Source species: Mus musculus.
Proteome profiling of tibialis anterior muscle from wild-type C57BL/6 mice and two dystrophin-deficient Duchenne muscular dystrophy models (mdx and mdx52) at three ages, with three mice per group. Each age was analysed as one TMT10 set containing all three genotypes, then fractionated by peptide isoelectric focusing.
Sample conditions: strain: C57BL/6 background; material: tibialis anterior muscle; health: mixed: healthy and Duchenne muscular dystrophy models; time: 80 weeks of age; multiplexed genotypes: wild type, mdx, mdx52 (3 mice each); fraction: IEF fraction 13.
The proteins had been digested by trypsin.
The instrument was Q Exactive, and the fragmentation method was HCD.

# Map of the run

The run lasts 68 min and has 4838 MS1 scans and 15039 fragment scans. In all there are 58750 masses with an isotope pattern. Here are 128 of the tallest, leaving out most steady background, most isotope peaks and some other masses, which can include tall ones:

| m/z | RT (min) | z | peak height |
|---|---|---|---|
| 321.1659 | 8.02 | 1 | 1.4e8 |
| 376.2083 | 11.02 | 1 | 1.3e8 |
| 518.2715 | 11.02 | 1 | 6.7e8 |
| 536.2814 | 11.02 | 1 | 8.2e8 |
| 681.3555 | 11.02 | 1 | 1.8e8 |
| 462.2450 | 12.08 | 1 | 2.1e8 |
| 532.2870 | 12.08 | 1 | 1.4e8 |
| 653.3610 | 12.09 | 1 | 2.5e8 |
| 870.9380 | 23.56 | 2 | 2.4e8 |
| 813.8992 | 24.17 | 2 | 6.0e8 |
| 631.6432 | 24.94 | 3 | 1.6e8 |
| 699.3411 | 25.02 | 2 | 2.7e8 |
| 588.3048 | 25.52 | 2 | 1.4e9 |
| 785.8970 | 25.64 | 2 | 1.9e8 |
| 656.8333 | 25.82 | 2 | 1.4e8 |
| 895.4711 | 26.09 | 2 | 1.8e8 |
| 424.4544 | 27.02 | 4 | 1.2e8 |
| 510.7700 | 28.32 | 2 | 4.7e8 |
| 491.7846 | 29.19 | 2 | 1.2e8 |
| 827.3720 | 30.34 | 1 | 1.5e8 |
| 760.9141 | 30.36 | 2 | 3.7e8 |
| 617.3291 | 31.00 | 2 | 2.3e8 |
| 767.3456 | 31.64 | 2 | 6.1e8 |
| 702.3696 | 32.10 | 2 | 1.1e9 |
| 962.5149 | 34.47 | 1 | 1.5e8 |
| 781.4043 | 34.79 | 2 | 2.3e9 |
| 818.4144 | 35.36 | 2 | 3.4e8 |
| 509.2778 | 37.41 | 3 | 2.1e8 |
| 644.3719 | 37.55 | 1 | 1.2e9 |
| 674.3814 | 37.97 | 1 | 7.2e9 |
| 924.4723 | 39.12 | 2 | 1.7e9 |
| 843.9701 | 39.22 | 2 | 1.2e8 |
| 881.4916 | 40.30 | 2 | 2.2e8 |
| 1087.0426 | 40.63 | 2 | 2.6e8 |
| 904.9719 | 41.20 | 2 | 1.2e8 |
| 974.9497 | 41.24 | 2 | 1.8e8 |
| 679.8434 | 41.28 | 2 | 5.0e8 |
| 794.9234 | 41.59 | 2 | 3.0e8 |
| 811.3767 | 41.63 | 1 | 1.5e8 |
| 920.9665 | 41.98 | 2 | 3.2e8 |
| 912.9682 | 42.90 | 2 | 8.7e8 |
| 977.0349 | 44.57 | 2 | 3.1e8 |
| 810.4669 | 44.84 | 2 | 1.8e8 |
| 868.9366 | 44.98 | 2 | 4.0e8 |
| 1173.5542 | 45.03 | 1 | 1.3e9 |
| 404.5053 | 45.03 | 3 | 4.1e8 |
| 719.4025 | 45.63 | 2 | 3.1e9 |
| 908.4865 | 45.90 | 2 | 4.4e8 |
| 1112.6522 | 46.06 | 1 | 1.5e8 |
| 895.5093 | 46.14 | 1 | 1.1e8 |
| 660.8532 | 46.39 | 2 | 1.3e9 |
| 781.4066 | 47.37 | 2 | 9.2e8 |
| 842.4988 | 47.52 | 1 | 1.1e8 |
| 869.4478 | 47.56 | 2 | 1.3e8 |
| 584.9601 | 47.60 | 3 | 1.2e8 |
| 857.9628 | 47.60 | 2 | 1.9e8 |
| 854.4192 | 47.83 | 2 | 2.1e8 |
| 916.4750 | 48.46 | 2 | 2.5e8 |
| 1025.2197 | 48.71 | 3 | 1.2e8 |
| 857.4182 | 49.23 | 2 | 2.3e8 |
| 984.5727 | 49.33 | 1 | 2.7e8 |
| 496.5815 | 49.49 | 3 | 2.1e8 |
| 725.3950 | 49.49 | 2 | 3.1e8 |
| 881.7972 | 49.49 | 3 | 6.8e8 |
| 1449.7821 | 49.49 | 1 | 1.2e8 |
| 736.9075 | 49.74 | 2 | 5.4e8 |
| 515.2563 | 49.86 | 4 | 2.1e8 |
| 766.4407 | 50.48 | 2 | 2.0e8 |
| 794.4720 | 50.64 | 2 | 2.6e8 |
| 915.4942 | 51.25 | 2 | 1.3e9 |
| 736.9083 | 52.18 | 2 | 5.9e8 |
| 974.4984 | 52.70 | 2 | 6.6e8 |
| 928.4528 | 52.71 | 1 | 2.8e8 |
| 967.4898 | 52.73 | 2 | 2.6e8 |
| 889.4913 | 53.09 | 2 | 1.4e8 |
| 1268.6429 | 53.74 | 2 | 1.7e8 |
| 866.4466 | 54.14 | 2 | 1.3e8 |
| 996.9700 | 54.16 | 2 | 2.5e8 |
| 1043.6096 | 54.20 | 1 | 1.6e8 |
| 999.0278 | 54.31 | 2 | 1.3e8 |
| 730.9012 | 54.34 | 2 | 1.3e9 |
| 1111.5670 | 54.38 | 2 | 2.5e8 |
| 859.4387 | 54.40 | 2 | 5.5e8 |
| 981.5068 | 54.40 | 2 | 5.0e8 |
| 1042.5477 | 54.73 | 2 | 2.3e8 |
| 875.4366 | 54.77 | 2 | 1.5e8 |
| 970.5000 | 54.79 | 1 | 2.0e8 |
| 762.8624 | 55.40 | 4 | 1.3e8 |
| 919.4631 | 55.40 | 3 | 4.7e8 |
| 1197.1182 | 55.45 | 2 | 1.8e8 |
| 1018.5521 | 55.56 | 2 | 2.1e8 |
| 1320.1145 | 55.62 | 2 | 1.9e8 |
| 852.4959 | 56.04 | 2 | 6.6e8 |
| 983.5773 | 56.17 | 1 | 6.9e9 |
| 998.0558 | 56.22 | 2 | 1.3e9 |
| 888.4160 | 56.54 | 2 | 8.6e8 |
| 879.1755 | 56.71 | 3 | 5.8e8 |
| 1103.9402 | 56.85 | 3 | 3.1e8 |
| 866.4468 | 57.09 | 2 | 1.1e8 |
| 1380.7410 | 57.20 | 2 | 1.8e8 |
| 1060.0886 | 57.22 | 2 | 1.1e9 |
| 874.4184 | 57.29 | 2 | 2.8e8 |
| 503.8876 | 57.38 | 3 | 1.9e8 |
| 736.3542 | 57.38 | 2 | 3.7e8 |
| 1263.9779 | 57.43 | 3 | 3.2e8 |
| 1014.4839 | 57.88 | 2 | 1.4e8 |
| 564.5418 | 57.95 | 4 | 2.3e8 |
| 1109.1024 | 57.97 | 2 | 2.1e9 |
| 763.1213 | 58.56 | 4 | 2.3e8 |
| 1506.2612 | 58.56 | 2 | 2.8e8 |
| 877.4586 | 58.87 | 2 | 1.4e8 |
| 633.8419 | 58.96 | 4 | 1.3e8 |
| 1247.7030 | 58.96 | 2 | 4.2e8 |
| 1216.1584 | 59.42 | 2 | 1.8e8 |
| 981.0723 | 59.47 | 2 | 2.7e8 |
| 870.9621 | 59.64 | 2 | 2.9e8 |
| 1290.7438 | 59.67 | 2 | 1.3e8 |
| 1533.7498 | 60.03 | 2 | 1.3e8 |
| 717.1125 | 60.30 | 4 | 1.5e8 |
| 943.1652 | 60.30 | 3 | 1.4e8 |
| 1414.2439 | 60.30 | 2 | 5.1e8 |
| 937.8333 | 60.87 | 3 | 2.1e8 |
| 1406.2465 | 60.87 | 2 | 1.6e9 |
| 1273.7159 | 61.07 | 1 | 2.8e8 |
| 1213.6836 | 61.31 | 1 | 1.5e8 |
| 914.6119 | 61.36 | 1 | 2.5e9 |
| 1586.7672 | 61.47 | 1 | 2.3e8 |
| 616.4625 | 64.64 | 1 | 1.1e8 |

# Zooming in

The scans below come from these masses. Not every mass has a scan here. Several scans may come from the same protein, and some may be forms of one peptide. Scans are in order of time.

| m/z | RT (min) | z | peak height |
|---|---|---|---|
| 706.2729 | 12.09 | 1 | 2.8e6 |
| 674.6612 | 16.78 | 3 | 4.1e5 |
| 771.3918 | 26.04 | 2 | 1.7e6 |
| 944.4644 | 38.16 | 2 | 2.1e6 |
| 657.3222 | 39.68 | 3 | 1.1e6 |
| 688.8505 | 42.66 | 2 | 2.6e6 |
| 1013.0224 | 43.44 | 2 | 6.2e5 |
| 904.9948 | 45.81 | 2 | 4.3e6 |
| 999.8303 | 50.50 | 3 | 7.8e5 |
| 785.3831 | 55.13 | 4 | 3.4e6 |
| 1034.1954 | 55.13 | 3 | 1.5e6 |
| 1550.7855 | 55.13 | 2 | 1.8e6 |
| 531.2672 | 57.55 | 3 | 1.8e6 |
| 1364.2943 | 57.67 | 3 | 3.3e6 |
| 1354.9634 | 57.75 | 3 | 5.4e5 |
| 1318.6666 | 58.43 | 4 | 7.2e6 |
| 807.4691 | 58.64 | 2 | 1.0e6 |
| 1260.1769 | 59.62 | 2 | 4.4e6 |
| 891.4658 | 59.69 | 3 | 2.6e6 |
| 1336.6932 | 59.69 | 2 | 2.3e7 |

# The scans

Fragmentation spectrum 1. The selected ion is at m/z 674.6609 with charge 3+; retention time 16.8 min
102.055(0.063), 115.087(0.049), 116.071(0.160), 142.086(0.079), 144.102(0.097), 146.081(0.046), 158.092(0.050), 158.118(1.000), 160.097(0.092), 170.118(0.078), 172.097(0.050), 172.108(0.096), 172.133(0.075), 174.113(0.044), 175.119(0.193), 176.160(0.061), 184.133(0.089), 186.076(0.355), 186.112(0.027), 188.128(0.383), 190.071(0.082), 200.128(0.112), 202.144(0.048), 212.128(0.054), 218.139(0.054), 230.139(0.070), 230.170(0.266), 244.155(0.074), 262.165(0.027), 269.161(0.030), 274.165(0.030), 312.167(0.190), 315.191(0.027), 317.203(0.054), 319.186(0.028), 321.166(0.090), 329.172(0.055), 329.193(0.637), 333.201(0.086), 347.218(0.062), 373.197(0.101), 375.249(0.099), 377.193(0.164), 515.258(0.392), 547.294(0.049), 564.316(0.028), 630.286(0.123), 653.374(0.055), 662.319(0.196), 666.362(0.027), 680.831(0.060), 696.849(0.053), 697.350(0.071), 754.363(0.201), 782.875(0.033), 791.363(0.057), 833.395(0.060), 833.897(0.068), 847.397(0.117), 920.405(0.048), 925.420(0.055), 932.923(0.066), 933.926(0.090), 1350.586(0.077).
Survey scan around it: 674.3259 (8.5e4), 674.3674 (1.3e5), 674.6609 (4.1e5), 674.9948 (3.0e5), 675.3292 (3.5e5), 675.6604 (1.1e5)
Peak identities:
y1 175.119
y3 329.193
y5 515.258
y6 630.286
y10²⁺ 680.831
b1 317.203
b3 547.294
b4 662.319
b5 791.363
b6 920.405
b8²⁺ 696.849
b9²⁺ 754.363
b10²⁺ 782.875
b11²⁺ 847.397
y1-NH3 158.092
y3-NH3 312.167
imm(E) 102.055
cleaved tag 230.170
b8²⁺+i 697.350
Peptide: (tmt)-STEDEEK(tmt)DDGEPGR (prob. 99%)
From: FH1/FH2 domain-containing protein 3 (Fhod3, Q76LL6)

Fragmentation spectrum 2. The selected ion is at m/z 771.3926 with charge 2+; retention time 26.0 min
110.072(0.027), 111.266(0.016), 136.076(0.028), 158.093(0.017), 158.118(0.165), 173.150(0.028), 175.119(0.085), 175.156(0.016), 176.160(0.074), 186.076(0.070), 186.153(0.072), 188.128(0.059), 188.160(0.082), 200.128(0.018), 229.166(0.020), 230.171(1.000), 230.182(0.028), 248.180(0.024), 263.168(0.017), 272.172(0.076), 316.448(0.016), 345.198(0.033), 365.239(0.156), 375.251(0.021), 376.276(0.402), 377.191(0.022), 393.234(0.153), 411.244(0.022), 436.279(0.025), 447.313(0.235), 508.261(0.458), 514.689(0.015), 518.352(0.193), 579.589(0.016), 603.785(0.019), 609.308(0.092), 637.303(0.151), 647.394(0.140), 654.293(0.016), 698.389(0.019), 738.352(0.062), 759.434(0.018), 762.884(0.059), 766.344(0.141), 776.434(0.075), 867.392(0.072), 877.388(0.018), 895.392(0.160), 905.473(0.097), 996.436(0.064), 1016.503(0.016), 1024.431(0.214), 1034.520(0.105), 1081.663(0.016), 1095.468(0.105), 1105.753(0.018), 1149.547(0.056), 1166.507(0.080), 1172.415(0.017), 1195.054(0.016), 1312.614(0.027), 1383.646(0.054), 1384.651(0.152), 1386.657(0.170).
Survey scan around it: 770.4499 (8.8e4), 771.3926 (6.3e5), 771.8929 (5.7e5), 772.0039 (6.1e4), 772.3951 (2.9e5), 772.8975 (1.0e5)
Peak identities:
y1 376.276
y2 447.313
y3 518.352
y4 647.394
y5 776.434
y6 905.473
y7 1034.520
y8 1149.547
b1 393.234
b2 508.261
b3 637.303
b4 766.344
b5 895.392
b6 1024.431
b7 1095.468
b8 1166.507
y7-H2O 1016.503
a1 365.239
a3 609.308
a4 738.352
a5 867.392
a6 996.436
precursor-NH3²⁺ 762.884
imm(Y) 136.076
cleaved tag 230.171
Peptide: (tmt)-YDEEEEAAK(tmt) (prob. 99%)
From: Glycogen [starch] synthase, muscle (Gys1, Q9Z1E4)

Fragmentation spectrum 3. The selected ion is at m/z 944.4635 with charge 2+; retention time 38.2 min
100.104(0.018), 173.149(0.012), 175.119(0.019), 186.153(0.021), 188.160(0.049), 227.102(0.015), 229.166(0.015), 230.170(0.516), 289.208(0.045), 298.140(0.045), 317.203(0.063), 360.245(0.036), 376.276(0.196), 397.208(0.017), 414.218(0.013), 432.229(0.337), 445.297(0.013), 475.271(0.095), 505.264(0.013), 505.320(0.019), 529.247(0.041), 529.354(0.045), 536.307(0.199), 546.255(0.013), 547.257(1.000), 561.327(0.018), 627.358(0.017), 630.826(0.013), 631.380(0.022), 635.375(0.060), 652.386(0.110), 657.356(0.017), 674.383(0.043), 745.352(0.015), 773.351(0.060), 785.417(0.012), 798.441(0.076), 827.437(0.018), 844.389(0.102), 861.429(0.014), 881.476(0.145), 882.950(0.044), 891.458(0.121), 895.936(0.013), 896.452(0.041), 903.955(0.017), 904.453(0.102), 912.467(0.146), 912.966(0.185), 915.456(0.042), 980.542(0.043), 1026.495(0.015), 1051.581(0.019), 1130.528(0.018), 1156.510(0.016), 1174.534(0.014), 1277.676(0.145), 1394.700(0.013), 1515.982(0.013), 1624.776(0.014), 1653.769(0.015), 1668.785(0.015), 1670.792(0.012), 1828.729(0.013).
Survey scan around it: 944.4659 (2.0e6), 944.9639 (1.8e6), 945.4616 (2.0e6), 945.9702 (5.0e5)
Peak identities:
y1 376.276
y2 536.307
y3 635.375
y4 798.441
b1 317.203
b2 432.229
b3 547.257
b5 773.351
b6 844.389
y5-CH4SO 881.476
y6-CH4SO 980.542
y7-CH4SO 1051.581
y9-CH4SO 1277.676
b2-H2O 414.218
b3-H2O 529.247
b8-CH4SO 1026.495
a1 289.208
a5 745.352
precursor-CH4SO²⁺ 912.467
internal-PE 227.102
internal-PEA 298.140
internal-PEAV 397.208
cleaved tag 230.170
precursor-CH4SO²⁺+i 912.966
Peptide: (tmt)-SDDPEAVM(ox)YVC(cam)K(tmt) (prob. 99%)
From: 2-oxoglutarate dehydrogenase complex component E1 (Ogdh, Q60597)

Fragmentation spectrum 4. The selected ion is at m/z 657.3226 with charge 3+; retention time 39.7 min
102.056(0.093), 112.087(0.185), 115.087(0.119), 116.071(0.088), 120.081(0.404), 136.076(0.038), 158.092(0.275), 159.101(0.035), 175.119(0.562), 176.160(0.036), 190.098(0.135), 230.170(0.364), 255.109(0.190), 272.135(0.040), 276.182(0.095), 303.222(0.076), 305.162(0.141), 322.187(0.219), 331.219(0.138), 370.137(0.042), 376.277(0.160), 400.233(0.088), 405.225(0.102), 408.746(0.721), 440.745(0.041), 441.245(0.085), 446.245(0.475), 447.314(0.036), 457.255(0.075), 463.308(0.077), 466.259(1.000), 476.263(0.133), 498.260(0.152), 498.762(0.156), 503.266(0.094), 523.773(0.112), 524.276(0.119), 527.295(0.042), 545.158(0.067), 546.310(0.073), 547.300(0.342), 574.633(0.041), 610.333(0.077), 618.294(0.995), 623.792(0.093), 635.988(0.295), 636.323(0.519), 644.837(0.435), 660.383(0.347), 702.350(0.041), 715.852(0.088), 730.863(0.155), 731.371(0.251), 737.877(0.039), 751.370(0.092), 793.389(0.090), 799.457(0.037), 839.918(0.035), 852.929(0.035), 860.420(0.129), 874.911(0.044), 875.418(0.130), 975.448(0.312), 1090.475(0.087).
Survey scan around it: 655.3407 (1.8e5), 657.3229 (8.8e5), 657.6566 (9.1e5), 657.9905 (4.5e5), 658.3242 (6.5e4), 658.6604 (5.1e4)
Peak identities:
y1 175.119
y2 322.187
y7²⁺ 440.745
y8²⁺ 498.260
b1 331.219
b2 446.245
b3 503.266
b4 618.294
b5 731.371
b6 860.420
b7 975.448
b8 1090.475
b9²⁺ 623.792
b11²⁺ 715.852
b12²⁺ 751.370
y1-NH3 158.092
y2-NH3 305.162
y3-CH4SO 405.225
y4-CH4SO 476.263
y5-CH4SO 547.300
y6-CH4SO 660.383
y7-CH4SO²⁺ 408.746
y8-CH4SO²⁺ 466.259
a1 303.222
precursor-CH4SO³⁺ 635.988
imm(E) 102.056
imm(R-NH3) 112.087
imm(F) 120.081
cleaved tag 230.170
y8²⁺+i 498.762
precursor-CH4SO³⁺+i 636.323
Peptide: (tmt)-TDGDIEDDRLAAM(ox)FR (prob. 99%)
From: Acetyl-CoA carboxylase 1 (Acaca, Q5SWU9)

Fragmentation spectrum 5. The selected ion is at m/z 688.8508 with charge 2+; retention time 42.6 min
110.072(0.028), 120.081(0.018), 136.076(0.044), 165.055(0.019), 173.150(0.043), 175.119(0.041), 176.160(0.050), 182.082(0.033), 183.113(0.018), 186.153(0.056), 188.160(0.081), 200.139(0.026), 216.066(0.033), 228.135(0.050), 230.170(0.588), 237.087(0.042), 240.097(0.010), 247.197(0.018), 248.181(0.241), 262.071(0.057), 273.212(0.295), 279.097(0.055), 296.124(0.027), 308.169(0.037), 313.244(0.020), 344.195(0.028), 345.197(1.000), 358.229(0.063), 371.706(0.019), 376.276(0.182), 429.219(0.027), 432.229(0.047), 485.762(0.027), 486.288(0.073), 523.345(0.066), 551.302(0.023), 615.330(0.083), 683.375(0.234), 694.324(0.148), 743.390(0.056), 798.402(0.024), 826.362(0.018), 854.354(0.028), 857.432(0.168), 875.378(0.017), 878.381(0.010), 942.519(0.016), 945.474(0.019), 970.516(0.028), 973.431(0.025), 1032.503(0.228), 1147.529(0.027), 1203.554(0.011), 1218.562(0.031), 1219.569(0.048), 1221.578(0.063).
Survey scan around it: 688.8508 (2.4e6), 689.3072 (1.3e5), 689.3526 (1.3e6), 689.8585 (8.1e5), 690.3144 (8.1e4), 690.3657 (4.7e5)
Peak identities:
y1 376.276
y2 523.345
y3 683.375
y4 798.402
y5 945.474
y6 1032.503
b1 345.197
b2 432.229
b4 694.324
b5 854.354
a3 551.302
a5 826.362
imm(F) 120.081
cleaved tag 230.170
Peptide: (tmt)-N(deam)SFDC(cam)FK(tmt) (prob. 99%)
From: Electrogenic aspartate/glutamate antiporter SLC25A12, mitochondrial (Slc25a12, Q8BH59) (or a close relative)

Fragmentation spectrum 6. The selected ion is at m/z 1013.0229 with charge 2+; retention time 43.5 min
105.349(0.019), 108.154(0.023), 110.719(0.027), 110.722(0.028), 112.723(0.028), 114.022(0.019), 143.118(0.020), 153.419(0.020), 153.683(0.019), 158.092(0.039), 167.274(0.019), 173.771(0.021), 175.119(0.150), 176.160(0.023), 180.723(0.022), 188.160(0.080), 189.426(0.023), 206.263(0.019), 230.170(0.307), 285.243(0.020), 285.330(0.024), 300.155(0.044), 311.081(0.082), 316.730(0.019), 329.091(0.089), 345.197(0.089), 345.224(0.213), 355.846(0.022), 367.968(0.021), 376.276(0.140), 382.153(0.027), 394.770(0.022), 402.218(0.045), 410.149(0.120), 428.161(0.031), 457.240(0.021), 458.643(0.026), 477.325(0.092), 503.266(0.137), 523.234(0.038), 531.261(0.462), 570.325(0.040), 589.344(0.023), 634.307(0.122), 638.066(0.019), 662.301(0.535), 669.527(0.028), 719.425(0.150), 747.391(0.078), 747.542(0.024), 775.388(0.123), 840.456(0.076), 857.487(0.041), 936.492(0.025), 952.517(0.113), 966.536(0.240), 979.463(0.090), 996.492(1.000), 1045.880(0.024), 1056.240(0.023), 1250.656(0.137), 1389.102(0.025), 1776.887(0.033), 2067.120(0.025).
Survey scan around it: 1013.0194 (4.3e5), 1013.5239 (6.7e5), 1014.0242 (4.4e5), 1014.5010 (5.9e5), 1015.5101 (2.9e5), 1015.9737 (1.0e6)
Peak identities:
y1 376.276
y2 477.325
y4 719.425
y9 1250.656
b1 345.197
b2 402.218
b3 531.261
b4 662.301
b5 775.388
a3 503.266
a4 634.307
a5 747.391
cleaved tag 230.170
Peptide: (tmt)-DGEMIPYGVDNQTK(tmt) (prob. 99%)
From: Immunoglobulin-like and fibronectin type III domain-containing protein 1 (Igfn1, Q3KNY0)

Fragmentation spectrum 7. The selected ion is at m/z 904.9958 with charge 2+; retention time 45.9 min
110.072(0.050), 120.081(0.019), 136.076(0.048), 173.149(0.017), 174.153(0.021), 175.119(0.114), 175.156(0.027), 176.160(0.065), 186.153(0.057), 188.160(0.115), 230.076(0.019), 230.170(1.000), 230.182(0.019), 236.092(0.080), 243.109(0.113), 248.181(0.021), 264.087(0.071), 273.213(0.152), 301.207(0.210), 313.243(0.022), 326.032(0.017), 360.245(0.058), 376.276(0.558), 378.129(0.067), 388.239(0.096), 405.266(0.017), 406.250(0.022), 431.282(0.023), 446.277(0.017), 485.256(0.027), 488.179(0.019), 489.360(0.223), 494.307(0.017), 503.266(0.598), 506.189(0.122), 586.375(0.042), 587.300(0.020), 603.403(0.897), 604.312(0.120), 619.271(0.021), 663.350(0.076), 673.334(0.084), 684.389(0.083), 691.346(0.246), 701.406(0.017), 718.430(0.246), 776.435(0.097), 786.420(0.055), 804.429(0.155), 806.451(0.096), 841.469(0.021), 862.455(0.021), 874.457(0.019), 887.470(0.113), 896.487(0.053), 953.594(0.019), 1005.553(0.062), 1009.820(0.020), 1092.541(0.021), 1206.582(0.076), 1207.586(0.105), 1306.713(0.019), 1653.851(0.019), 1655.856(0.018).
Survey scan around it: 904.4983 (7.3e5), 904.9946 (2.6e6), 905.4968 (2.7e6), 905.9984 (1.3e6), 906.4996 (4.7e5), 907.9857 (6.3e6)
Peak identities:
y1 376.276
y2 489.360
y3 603.403
y4 718.430
y6 1005.553
y9 1306.713
b1 301.207
b2 388.239
b3 503.266
b4 604.312
b5 691.346
b6 804.429
b9 1206.582
y3-NH3 586.375
y4-NH3 701.406
b3-H2O 485.256
b5-H2O 673.334
b6-H2O 786.420
b7-H2O 887.470
a1 273.213
a2 360.245
a5 663.350
a6 776.435
precursor-NH3²⁺ 896.487
internal-N(deam)N 230.076
cleaved tag 230.170
b9+i 1207.586
Peptide: (tmt)-ASDTSITWN(deam)NLK(tmt) (prob. 99%)
From: Serotransferrin (Tf, Q921I1)

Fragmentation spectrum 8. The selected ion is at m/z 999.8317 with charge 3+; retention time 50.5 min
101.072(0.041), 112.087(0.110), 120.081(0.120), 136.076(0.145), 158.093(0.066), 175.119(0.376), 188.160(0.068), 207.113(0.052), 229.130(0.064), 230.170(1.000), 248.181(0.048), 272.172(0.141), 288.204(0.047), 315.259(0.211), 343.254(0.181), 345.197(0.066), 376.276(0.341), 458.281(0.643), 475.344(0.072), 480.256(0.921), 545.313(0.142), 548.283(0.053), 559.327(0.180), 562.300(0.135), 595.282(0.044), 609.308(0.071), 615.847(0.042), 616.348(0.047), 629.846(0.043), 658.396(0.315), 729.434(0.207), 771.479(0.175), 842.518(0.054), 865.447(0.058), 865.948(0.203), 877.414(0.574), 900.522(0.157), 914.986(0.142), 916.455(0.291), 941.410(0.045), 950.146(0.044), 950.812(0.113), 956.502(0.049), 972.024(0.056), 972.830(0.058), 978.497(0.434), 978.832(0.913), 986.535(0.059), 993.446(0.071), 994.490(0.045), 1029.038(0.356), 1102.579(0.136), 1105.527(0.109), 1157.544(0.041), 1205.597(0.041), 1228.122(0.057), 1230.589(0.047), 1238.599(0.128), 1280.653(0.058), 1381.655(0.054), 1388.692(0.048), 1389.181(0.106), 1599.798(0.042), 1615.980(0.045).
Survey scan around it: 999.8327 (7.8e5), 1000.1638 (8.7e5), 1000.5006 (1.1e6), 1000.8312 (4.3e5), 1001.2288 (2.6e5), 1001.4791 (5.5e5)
Peak identities:
y1 175.119
y4 480.256
y5 595.282
y8 941.410
b1 343.254
b2 458.281
b3 545.313
b4 658.396
b5 771.479
b6 900.522
b8 1102.579
b9²⁺ 629.846
b13²⁺ 865.447
b14²⁺ 914.986
b16²⁺ 1029.038
y1-NH3 158.093
y2-NH3 229.130
y8-CH4SO 877.414
y10-CH4SO 1105.527
a1 315.259
precursor-CH4SO³⁺ 978.497
imm(Q) 101.072
imm(R-NH3) 112.087
imm(F) 120.081
cleaved tag 230.170
precursor-CH4SO³⁺+i 978.832
Peptide: (tmt)-IDSLLESDRQQSQVLDAM(ox)QDSFAR (prob. 99%)
From: Clusterin (Clu, Q06890)

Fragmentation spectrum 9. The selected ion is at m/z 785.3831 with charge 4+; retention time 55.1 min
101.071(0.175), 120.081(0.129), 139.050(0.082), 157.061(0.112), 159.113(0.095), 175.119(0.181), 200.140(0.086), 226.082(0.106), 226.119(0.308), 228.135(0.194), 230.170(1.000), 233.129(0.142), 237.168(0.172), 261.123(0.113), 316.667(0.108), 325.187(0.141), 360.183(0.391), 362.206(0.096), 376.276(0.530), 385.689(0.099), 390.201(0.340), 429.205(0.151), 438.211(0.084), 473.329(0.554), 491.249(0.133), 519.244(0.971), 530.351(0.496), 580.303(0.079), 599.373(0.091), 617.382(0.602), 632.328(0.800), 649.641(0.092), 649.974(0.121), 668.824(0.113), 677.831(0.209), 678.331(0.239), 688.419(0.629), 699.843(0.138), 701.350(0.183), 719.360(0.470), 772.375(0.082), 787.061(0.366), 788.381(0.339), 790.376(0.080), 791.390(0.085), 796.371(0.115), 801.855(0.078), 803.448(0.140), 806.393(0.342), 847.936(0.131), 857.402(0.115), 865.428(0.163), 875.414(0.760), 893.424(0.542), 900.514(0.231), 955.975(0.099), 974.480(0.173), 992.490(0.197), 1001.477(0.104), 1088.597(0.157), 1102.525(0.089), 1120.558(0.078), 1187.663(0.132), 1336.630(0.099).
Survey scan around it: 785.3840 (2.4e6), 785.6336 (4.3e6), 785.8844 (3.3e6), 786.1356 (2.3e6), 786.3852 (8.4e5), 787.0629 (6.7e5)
Peak identities:
y1 376.276
y2 473.329
y2²⁺ 237.168
y3 530.351
y4 617.382
y5 688.419
y12²⁺ 788.381
b1 390.201
b2 519.244
b3 632.328
b4 719.360
b5 806.393
b6 893.424
b7 992.490
b8 1120.558
b10 1336.630
y4-H2O 599.373
y16-NH3²⁺ 1001.477
b4-H2O 701.350
b6-H2O 875.414
b7-H2O 974.480
a1 362.206
a2 491.249
a6 865.428
internal-VQ-CO 200.140
internal-VQ 228.135
internal-PY-CO 233.129
internal-PY 261.123
internal-NLP 325.187
imm(Q) 101.071
cleaved tag 230.170
Peptide: (tmt)-C(cam)ELSSSVQTDINLPYLTM(ox)DASGPK(tmt) and a calcium ion in place of two protons (+37.947 Da), position not fixed by the fragments (prob. 85%); else something unlisted (prob. 15%)
From: Stress-70 protein, mitochondrial (Hspa9, P38647)

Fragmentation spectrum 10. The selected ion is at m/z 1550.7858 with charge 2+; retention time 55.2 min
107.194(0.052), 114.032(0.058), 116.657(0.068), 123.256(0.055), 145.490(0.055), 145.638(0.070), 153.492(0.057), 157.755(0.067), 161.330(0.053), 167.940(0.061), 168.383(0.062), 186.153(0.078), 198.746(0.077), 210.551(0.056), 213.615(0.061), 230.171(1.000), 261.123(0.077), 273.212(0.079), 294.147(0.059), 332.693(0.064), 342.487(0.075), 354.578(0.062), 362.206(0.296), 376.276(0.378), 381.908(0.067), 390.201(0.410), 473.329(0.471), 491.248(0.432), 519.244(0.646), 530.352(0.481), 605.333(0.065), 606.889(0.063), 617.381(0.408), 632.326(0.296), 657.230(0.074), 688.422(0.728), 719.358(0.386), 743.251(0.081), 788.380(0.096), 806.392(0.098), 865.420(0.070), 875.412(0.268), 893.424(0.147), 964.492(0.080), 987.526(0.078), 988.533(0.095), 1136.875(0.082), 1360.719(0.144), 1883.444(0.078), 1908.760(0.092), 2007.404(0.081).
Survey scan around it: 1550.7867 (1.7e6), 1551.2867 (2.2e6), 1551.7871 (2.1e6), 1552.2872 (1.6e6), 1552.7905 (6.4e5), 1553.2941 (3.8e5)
Against scan 9, this peptide measures about 37.95 Da lighter. Recurring here: scan 9's b4, b5, b6, y1, y2, y3, y4 and y5.
Peak identities:
y1 376.276
y2 473.329
y3 530.352
y4 617.381
y5 688.422
b1 390.201
b2 519.244
b3 632.326
b4 719.358
b5 806.392
b6 893.424
y8-CH4SO 987.526
b5-H2O 788.380
b6-H2O 875.412
a1 362.206
a2 491.248
internal-PY 261.123
cleaved tag 230.171
y8-CH4SO+i 988.533
Peptide: (tmt)-C(cam)ELSSSVQTDINLPYLTM(ox)DASGPK(tmt) (prob. 90%)
From: Stress-70 protein, mitochondrial (Hspa9, P38647)

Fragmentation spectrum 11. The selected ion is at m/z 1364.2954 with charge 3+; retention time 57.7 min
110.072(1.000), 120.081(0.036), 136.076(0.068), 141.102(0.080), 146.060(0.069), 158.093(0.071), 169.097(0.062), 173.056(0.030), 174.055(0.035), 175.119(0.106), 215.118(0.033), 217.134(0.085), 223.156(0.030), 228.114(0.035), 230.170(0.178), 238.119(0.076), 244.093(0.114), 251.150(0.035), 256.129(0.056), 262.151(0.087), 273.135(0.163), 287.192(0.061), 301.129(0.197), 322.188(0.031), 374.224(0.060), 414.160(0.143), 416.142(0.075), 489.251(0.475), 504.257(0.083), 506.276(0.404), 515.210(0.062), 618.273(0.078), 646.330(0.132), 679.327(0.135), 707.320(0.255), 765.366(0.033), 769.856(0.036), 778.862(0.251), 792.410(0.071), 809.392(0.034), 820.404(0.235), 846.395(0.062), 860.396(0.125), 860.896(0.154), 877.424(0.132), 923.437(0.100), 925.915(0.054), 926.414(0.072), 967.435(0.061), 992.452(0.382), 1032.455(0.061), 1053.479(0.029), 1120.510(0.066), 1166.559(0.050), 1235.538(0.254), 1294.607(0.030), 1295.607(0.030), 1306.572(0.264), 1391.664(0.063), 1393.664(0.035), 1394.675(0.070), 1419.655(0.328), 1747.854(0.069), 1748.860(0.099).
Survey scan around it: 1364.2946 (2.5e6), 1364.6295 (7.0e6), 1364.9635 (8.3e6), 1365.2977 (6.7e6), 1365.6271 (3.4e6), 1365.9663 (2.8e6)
Peak identities:
y1 175.119
y2 262.151
y4 506.276
b1 287.192
b2 374.224
b3 489.251
b4 707.320
b5 820.404
b6 877.424
b7 992.452
b8 1120.510
b9 1235.538
b10 1306.572
b11 1419.655
b12²⁺ 778.862
b13²⁺ 860.396
b14²⁺ 925.915
y1-NH3 158.093
b12-H2O²⁺ 769.856
b15-H2O²⁺ 967.435
b16-NH3²⁺ 1032.455
a4 679.327
a5 792.410
a11 1391.664
internal-GD 173.056
internal-IH-CO 223.156
internal-DQ 244.093
internal-IH 251.150
internal-AP(ox)A 256.129
internal-HY-CO 273.135
internal-HY 301.129
internal-AIH 322.188
internal-GDQD 416.142
imm(H) 110.072
imm(F) 120.081
imm(Y) 136.076
cleaved tag 230.170
b13²⁺+i 860.896
b14²⁺+i 926.414
Peptide: (tmt)-GSDW(diox)LGDQDAIHYMTEQAP(ox)ASVVELENYGMPFSR (prob. 45%); else (tmt)-GSDW(diox)LGDQDAIHYM(ox)TEQAPASVVELENYGMPFSR (prob. 30%); else (tmt)-GSDW(diox)LGDQDAIHYMTEQAPASVVELENYGM(ox)PFSR (prob. 15%)
These differ only in where the modification sits.
From: Succinate dehydrogenase [ubiquinone] flavoprotein subunit, mitochondrial (Sdha, Q8K2B3)

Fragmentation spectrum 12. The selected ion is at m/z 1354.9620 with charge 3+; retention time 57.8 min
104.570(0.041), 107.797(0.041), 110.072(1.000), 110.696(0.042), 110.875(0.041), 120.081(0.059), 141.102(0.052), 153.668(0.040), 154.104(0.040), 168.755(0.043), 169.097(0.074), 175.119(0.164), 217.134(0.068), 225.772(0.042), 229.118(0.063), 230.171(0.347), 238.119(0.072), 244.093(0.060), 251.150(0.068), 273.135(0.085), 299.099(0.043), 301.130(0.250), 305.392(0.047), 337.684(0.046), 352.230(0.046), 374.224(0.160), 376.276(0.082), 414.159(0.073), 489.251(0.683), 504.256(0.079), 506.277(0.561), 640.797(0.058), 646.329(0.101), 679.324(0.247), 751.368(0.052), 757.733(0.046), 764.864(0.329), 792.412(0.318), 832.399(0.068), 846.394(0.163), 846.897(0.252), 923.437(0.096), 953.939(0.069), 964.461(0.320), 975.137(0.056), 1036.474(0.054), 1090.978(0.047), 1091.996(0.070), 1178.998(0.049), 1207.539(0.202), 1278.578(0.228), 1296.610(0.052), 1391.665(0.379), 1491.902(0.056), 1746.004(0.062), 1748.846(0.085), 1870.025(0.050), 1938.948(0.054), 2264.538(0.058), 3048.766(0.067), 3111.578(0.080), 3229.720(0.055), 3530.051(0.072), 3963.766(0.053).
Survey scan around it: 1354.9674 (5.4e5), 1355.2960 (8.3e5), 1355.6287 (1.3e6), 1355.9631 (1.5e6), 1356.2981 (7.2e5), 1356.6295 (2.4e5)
Peak identities:
y1 175.119
y4 506.277
b2 374.224
b3 489.251
b4 679.324
b5 792.412
b7 964.461
b9 1207.539
b10 1278.578
b11 1391.665
b12²⁺ 764.864
b13²⁺ 846.394
b17²⁺ 1090.978
y6-CH4SO 646.329
y8-CH4SO 923.437
b15-NH3²⁺ 953.939
internal-AP-CO 141.102
internal-AP 169.097
internal-VE 229.118
internal-DQ 244.093
internal-IH 251.150
internal-HY-CO 273.135
internal-HY 301.130
imm(H) 110.072
imm(F) 120.081
cleaved tag 230.171
b13²⁺+i 846.897
Peptide: (tmt)-GSDW(kyn)LGDQDAIHYMTEQAPASVVELENYGM(ox)PFSR (prob. 30%); else something unlisted (prob. 70%)
From: Succinate dehydrogenase [ubiquinone] flavoprotein subunit, mitochondrial (Sdha, Q8K2B3), if the peptide is right

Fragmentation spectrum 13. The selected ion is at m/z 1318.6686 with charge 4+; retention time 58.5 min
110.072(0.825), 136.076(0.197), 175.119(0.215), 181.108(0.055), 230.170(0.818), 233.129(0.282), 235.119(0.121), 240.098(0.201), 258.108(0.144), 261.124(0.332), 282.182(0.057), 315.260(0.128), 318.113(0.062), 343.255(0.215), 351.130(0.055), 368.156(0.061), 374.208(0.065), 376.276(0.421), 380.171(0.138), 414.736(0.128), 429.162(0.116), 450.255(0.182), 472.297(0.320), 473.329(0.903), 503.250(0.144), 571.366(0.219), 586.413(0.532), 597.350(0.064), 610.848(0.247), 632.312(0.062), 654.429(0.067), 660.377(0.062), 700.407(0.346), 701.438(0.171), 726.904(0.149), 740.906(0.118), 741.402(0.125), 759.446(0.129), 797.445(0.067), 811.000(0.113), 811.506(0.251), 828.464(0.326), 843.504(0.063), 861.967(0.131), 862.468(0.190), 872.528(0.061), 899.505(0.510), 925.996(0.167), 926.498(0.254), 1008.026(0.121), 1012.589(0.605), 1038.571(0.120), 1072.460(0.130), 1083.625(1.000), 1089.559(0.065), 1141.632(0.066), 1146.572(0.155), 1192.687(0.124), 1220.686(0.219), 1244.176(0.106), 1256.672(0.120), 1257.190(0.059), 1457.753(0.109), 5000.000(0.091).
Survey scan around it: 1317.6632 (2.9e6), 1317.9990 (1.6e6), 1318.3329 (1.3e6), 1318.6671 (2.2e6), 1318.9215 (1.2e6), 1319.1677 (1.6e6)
Peak identities:
y1 376.276
y2 473.329
y3 586.413
y4 701.438
b1 343.255
b2 472.297
b3 571.366
b4 700.407
b5 828.464
b6 899.505
b7 1012.589
b8 1083.625
b9 1220.686
b9²⁺ 610.848
b11²⁺ 740.906
b12²⁺ 797.445
b13²⁺ 861.967
b14²⁺ 925.996
b17²⁺ 1146.572
y8-CH4SO 1141.632
a1 315.260
a9 1192.687
internal-PY-CO 233.129
internal-HP 235.119
internal-EQ-H2O 240.098
internal-EQ 258.108
internal-PY 261.124
internal-PIA 282.182
internal-PYL 374.208
internal-PSDE 429.162
internal-PYLE 503.250
imm(H) 110.072
imm(Y) 136.076
cleaved tag 230.170
b11²⁺+i 741.402
b13²⁺+i 862.468
b14²⁺+i 926.498
Peptide: (tmt)-IEVEQALAHPYLEQYYDPSDEPIAEAPFK(tmt)FDM(ox)ELDDLPK(tmt) as its M+2 isotope (prob. 70%); else (tmt)-IEVEQALAHPYLEQYYDP(ox)SDEPIAEAPFK(tmt)FDMELDDLPK(tmt) as its M+2 isotope (prob. 5%); else (tmt)-IEVEQALAHPYLEQYYDPSDEP(ox)IAEAPFK(tmt)FDMELDDLPK(tmt) as its M+2 isotope (prob. 5%); else (tmt)-IEVEQALAHPYLEQYYDPSDEPIAEAP(ox)FK(tmt)FDMELDDLPK(tmt) as its M+2 isotope (prob. 5%)
These differ only in where the modification sits.
From: Mitogen-activated protein kinase 1 (Mapk1, P63085)

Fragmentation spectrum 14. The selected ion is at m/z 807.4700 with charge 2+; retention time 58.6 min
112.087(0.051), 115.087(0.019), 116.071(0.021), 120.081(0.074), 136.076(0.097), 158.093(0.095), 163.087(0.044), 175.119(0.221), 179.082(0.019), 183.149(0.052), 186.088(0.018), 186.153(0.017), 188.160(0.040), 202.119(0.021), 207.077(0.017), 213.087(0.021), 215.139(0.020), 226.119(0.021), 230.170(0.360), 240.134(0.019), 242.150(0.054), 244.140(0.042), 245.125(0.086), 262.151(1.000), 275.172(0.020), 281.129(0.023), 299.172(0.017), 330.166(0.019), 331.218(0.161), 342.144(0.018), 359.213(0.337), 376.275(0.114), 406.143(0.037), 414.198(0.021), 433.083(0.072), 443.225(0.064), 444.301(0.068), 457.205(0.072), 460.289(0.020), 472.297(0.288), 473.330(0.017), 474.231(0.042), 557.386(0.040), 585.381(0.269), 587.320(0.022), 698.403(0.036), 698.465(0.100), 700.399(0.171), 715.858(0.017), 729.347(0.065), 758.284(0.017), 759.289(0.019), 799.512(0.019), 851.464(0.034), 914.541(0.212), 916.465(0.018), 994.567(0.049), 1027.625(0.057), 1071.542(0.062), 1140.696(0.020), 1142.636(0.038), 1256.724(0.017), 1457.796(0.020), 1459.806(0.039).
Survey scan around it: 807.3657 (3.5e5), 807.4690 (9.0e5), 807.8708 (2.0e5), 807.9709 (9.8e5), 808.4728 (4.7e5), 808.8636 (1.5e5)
Peak identities:
y1 175.119
y2 262.151
y4 474.231
y5 587.320
y6 700.399
y8 916.465
y10 1142.636
b1 359.213
b2 472.297
b3 585.381
b4 698.465
b5 799.512
b6 914.541
b7 1027.625
y1-NH3 158.093
y2-H2O 244.140
y2-NH3 245.125
y4-NH3 457.205
a1 331.218
a2 444.301
a3 557.386
internal-PD 213.087
internal-IT 215.139
internal-ITD 330.166
imm(R-NH3) 112.087
cleaved tag 230.170
Peptide: (tmt)-ELLITDLLPDSR (prob. 99%)
From: CCAAT/enhancer-binding protein zeta (Cebpz, P53569)

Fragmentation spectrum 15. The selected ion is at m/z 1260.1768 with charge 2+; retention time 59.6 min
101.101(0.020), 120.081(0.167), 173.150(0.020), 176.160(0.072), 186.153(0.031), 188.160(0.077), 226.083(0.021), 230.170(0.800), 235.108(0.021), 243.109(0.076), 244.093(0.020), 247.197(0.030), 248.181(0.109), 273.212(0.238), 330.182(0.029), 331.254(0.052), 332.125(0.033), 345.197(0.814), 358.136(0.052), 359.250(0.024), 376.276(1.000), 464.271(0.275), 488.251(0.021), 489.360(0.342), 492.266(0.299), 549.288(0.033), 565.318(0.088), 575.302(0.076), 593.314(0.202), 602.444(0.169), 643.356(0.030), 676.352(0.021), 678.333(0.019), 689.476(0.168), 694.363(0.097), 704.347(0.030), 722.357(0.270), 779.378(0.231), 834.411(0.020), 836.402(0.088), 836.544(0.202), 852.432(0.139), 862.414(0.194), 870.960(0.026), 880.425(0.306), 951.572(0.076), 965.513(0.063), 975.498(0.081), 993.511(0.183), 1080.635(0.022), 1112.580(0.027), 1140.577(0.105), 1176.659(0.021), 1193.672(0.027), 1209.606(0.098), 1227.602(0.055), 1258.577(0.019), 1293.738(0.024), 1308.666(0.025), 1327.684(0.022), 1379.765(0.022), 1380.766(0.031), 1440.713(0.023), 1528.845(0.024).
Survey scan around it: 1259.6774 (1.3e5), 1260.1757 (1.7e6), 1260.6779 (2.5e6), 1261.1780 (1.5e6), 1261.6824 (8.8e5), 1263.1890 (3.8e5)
Peak identities:
y1 376.276
y2 489.360
y3 602.444
y4 689.476
y5 836.544
y6 951.572
y8 1193.672
y10 1379.765
b1 345.197
b2 492.266
b3 593.314
b4 722.357
b5 779.378
b6 880.425
b7 993.511
b8 1140.577
b9 1227.602
b11 1440.713
y1-NH3 359.250
b3-H2O 575.302
b4-H2O 704.347
b6-H2O 862.414
b7-H2O 975.498
b9-H2O 1209.606
b10-H2O 1308.666
a2 464.271
a3 565.318
a4 694.363
a6 852.432
a7 965.513
a8 1112.580
internal-FS 235.108
internal-NQ 243.109
internal-QD 244.093
internal-NQD 358.136
imm(F) 120.081
cleaved tag 230.170
y10+i 1380.766
Peptide: (tmt)-DFTEGTLFSVNQDFSLIK(tmt) (prob. 99%)
From: Cullin-5 (Cul5, Q9D5V5)

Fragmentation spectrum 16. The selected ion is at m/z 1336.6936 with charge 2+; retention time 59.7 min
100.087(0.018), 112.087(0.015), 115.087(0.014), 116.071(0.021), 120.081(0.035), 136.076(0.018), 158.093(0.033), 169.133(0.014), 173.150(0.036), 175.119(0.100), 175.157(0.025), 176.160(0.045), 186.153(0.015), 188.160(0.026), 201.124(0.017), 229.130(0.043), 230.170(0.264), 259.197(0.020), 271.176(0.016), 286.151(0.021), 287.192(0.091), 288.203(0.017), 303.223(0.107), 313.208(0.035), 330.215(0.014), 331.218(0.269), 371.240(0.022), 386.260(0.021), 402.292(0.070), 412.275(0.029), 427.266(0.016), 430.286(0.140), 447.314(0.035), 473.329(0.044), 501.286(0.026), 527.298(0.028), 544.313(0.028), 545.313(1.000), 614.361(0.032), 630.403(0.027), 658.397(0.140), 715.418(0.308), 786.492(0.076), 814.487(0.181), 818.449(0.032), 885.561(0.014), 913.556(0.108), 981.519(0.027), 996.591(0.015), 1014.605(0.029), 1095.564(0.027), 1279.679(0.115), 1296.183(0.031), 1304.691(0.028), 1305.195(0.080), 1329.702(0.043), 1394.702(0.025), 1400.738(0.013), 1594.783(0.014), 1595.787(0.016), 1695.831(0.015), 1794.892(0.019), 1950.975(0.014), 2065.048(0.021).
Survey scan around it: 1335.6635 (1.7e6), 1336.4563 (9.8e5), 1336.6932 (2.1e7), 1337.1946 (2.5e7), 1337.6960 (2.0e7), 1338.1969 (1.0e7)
Peak identities:
y1 175.119
y2 288.203
b1 331.218
b2 430.286
b3 545.313
b4 658.397
b5 715.418
b6 814.487
b7 913.556
b8 1014.605
b11 1329.702
b12 1400.738
y1-NH3 158.093
y2-NH3 271.176
y3-CH4SO 371.240
y6-CH4SO 614.361
y8-CH4SO 818.449
y9-CH4SO 981.519
y10-CH4SO 1095.564
y12-CH4SO 1279.679
y13-CH4SO 1394.702
y15-CH4SO 1594.783
y16-CH4SO 1695.831
y17-CH4SO 1794.892
b2-H2O 412.275
b3-H2O 527.298
b8-H2O 996.591
b18-NH3 2065.048
a1 303.223
a2 402.292
a4 630.403
a6 786.492
a7 885.561
precursor-CH4SO²⁺ 1304.691
internal-VT 201.124
imm(R-NH3) 112.087
imm(F) 120.081
imm(Y) 136.076
cleaved tag 230.170
precursor-CH4SO²⁺+i 1305.195
y15-CH4SO+i 1595.787
Peptide: (tmt)-TVDIGVVTAEDALNYGFSGVM(ox)LR (prob. 99%)
From: NADH dehydrogenase [ubiquinone] iron-sulfur protein 2, mitochondrial (Ndufs2, Q91WD5)

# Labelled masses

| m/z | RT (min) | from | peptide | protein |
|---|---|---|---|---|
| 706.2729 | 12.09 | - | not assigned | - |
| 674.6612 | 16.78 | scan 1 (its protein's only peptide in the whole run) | (tmt)-STEDEEK(tmt)DDGEPGR | Fhod3 (rests on one peptide) |
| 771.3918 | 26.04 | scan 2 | (tmt)-YDEEEEAAK(tmt) | Gys1 |
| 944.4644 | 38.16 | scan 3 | (tmt)-SDDPEAVM(ox)YVC(cam)K(tmt) | Ogdh |
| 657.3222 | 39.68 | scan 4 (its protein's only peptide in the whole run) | (tmt)-TDGDIEDDRLAAM(ox)FR | Acaca (rests on one peptide) |
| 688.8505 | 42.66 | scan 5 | (tmt)-N(deam)SFDC(cam)FK(tmt) | Slc25a12 (or a close relative) |
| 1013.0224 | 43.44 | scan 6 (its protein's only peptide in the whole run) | (tmt)-DGEMIPYGVDNQTK(tmt) | Igfn1 (rests on one peptide) |
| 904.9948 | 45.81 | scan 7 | (tmt)-ASDTSITWN(deam)NLK(tmt) | Tf |
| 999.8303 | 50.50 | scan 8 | (tmt)-IDSLLESDRQQSQVLDAM(ox)QDSFAR | Clu |
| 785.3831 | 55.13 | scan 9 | (tmt)-C(cam)ELSSSVQTDINLPYLTM(ox)DASGPK(tmt) + a calcium ion in place of two protons (+37.947 Da) (site open) | Hspa9 |
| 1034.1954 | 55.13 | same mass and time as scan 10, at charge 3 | (tmt)-C(cam)ELSSSVQTDINLPYLTM(ox)DASGPK(tmt) | Hspa9 |
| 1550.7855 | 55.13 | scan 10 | (tmt)-C(cam)ELSSSVQTDINLPYLTM(ox)DASGPK(tmt) | Hspa9 |
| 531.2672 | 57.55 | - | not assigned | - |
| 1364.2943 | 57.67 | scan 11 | (tmt)-GSDW(diox)LGDQDAIHYMTEQAP(ox)ASVVELENYGMPFSR (site uncertain) | Sdha |
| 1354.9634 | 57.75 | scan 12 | (tmt)-GSDW(kyn)LGDQDAIHYMTEQAPASVVELENYGM(ox)PFSR (only a guess) | Sdha, if the peptide is right |
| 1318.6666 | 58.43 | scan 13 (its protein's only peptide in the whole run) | (tmt)-IEVEQALAHPYLEQYYDPSDEPIAEAPFK(tmt)FDM(ox)ELDDLPK(tmt) as its M+2 isotope (site uncertain) | Mapk1 (rests on one peptide) |
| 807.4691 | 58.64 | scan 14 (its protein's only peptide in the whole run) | (tmt)-ELLITDLLPDSR | Cebpz (rests on one peptide) |
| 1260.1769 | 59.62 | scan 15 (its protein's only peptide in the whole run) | (tmt)-DFTEGTLFSVNQDFSLIK(tmt) | Cul5 (rests on one peptide) |
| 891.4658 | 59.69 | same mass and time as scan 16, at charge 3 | (tmt)-TVDIGVVTAEDALNYGFSGVM(ox)LR | Ndufs2 |
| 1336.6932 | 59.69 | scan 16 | (tmt)-TVDIGVVTAEDALNYGFSGVM(ox)LR | Ndufs2 |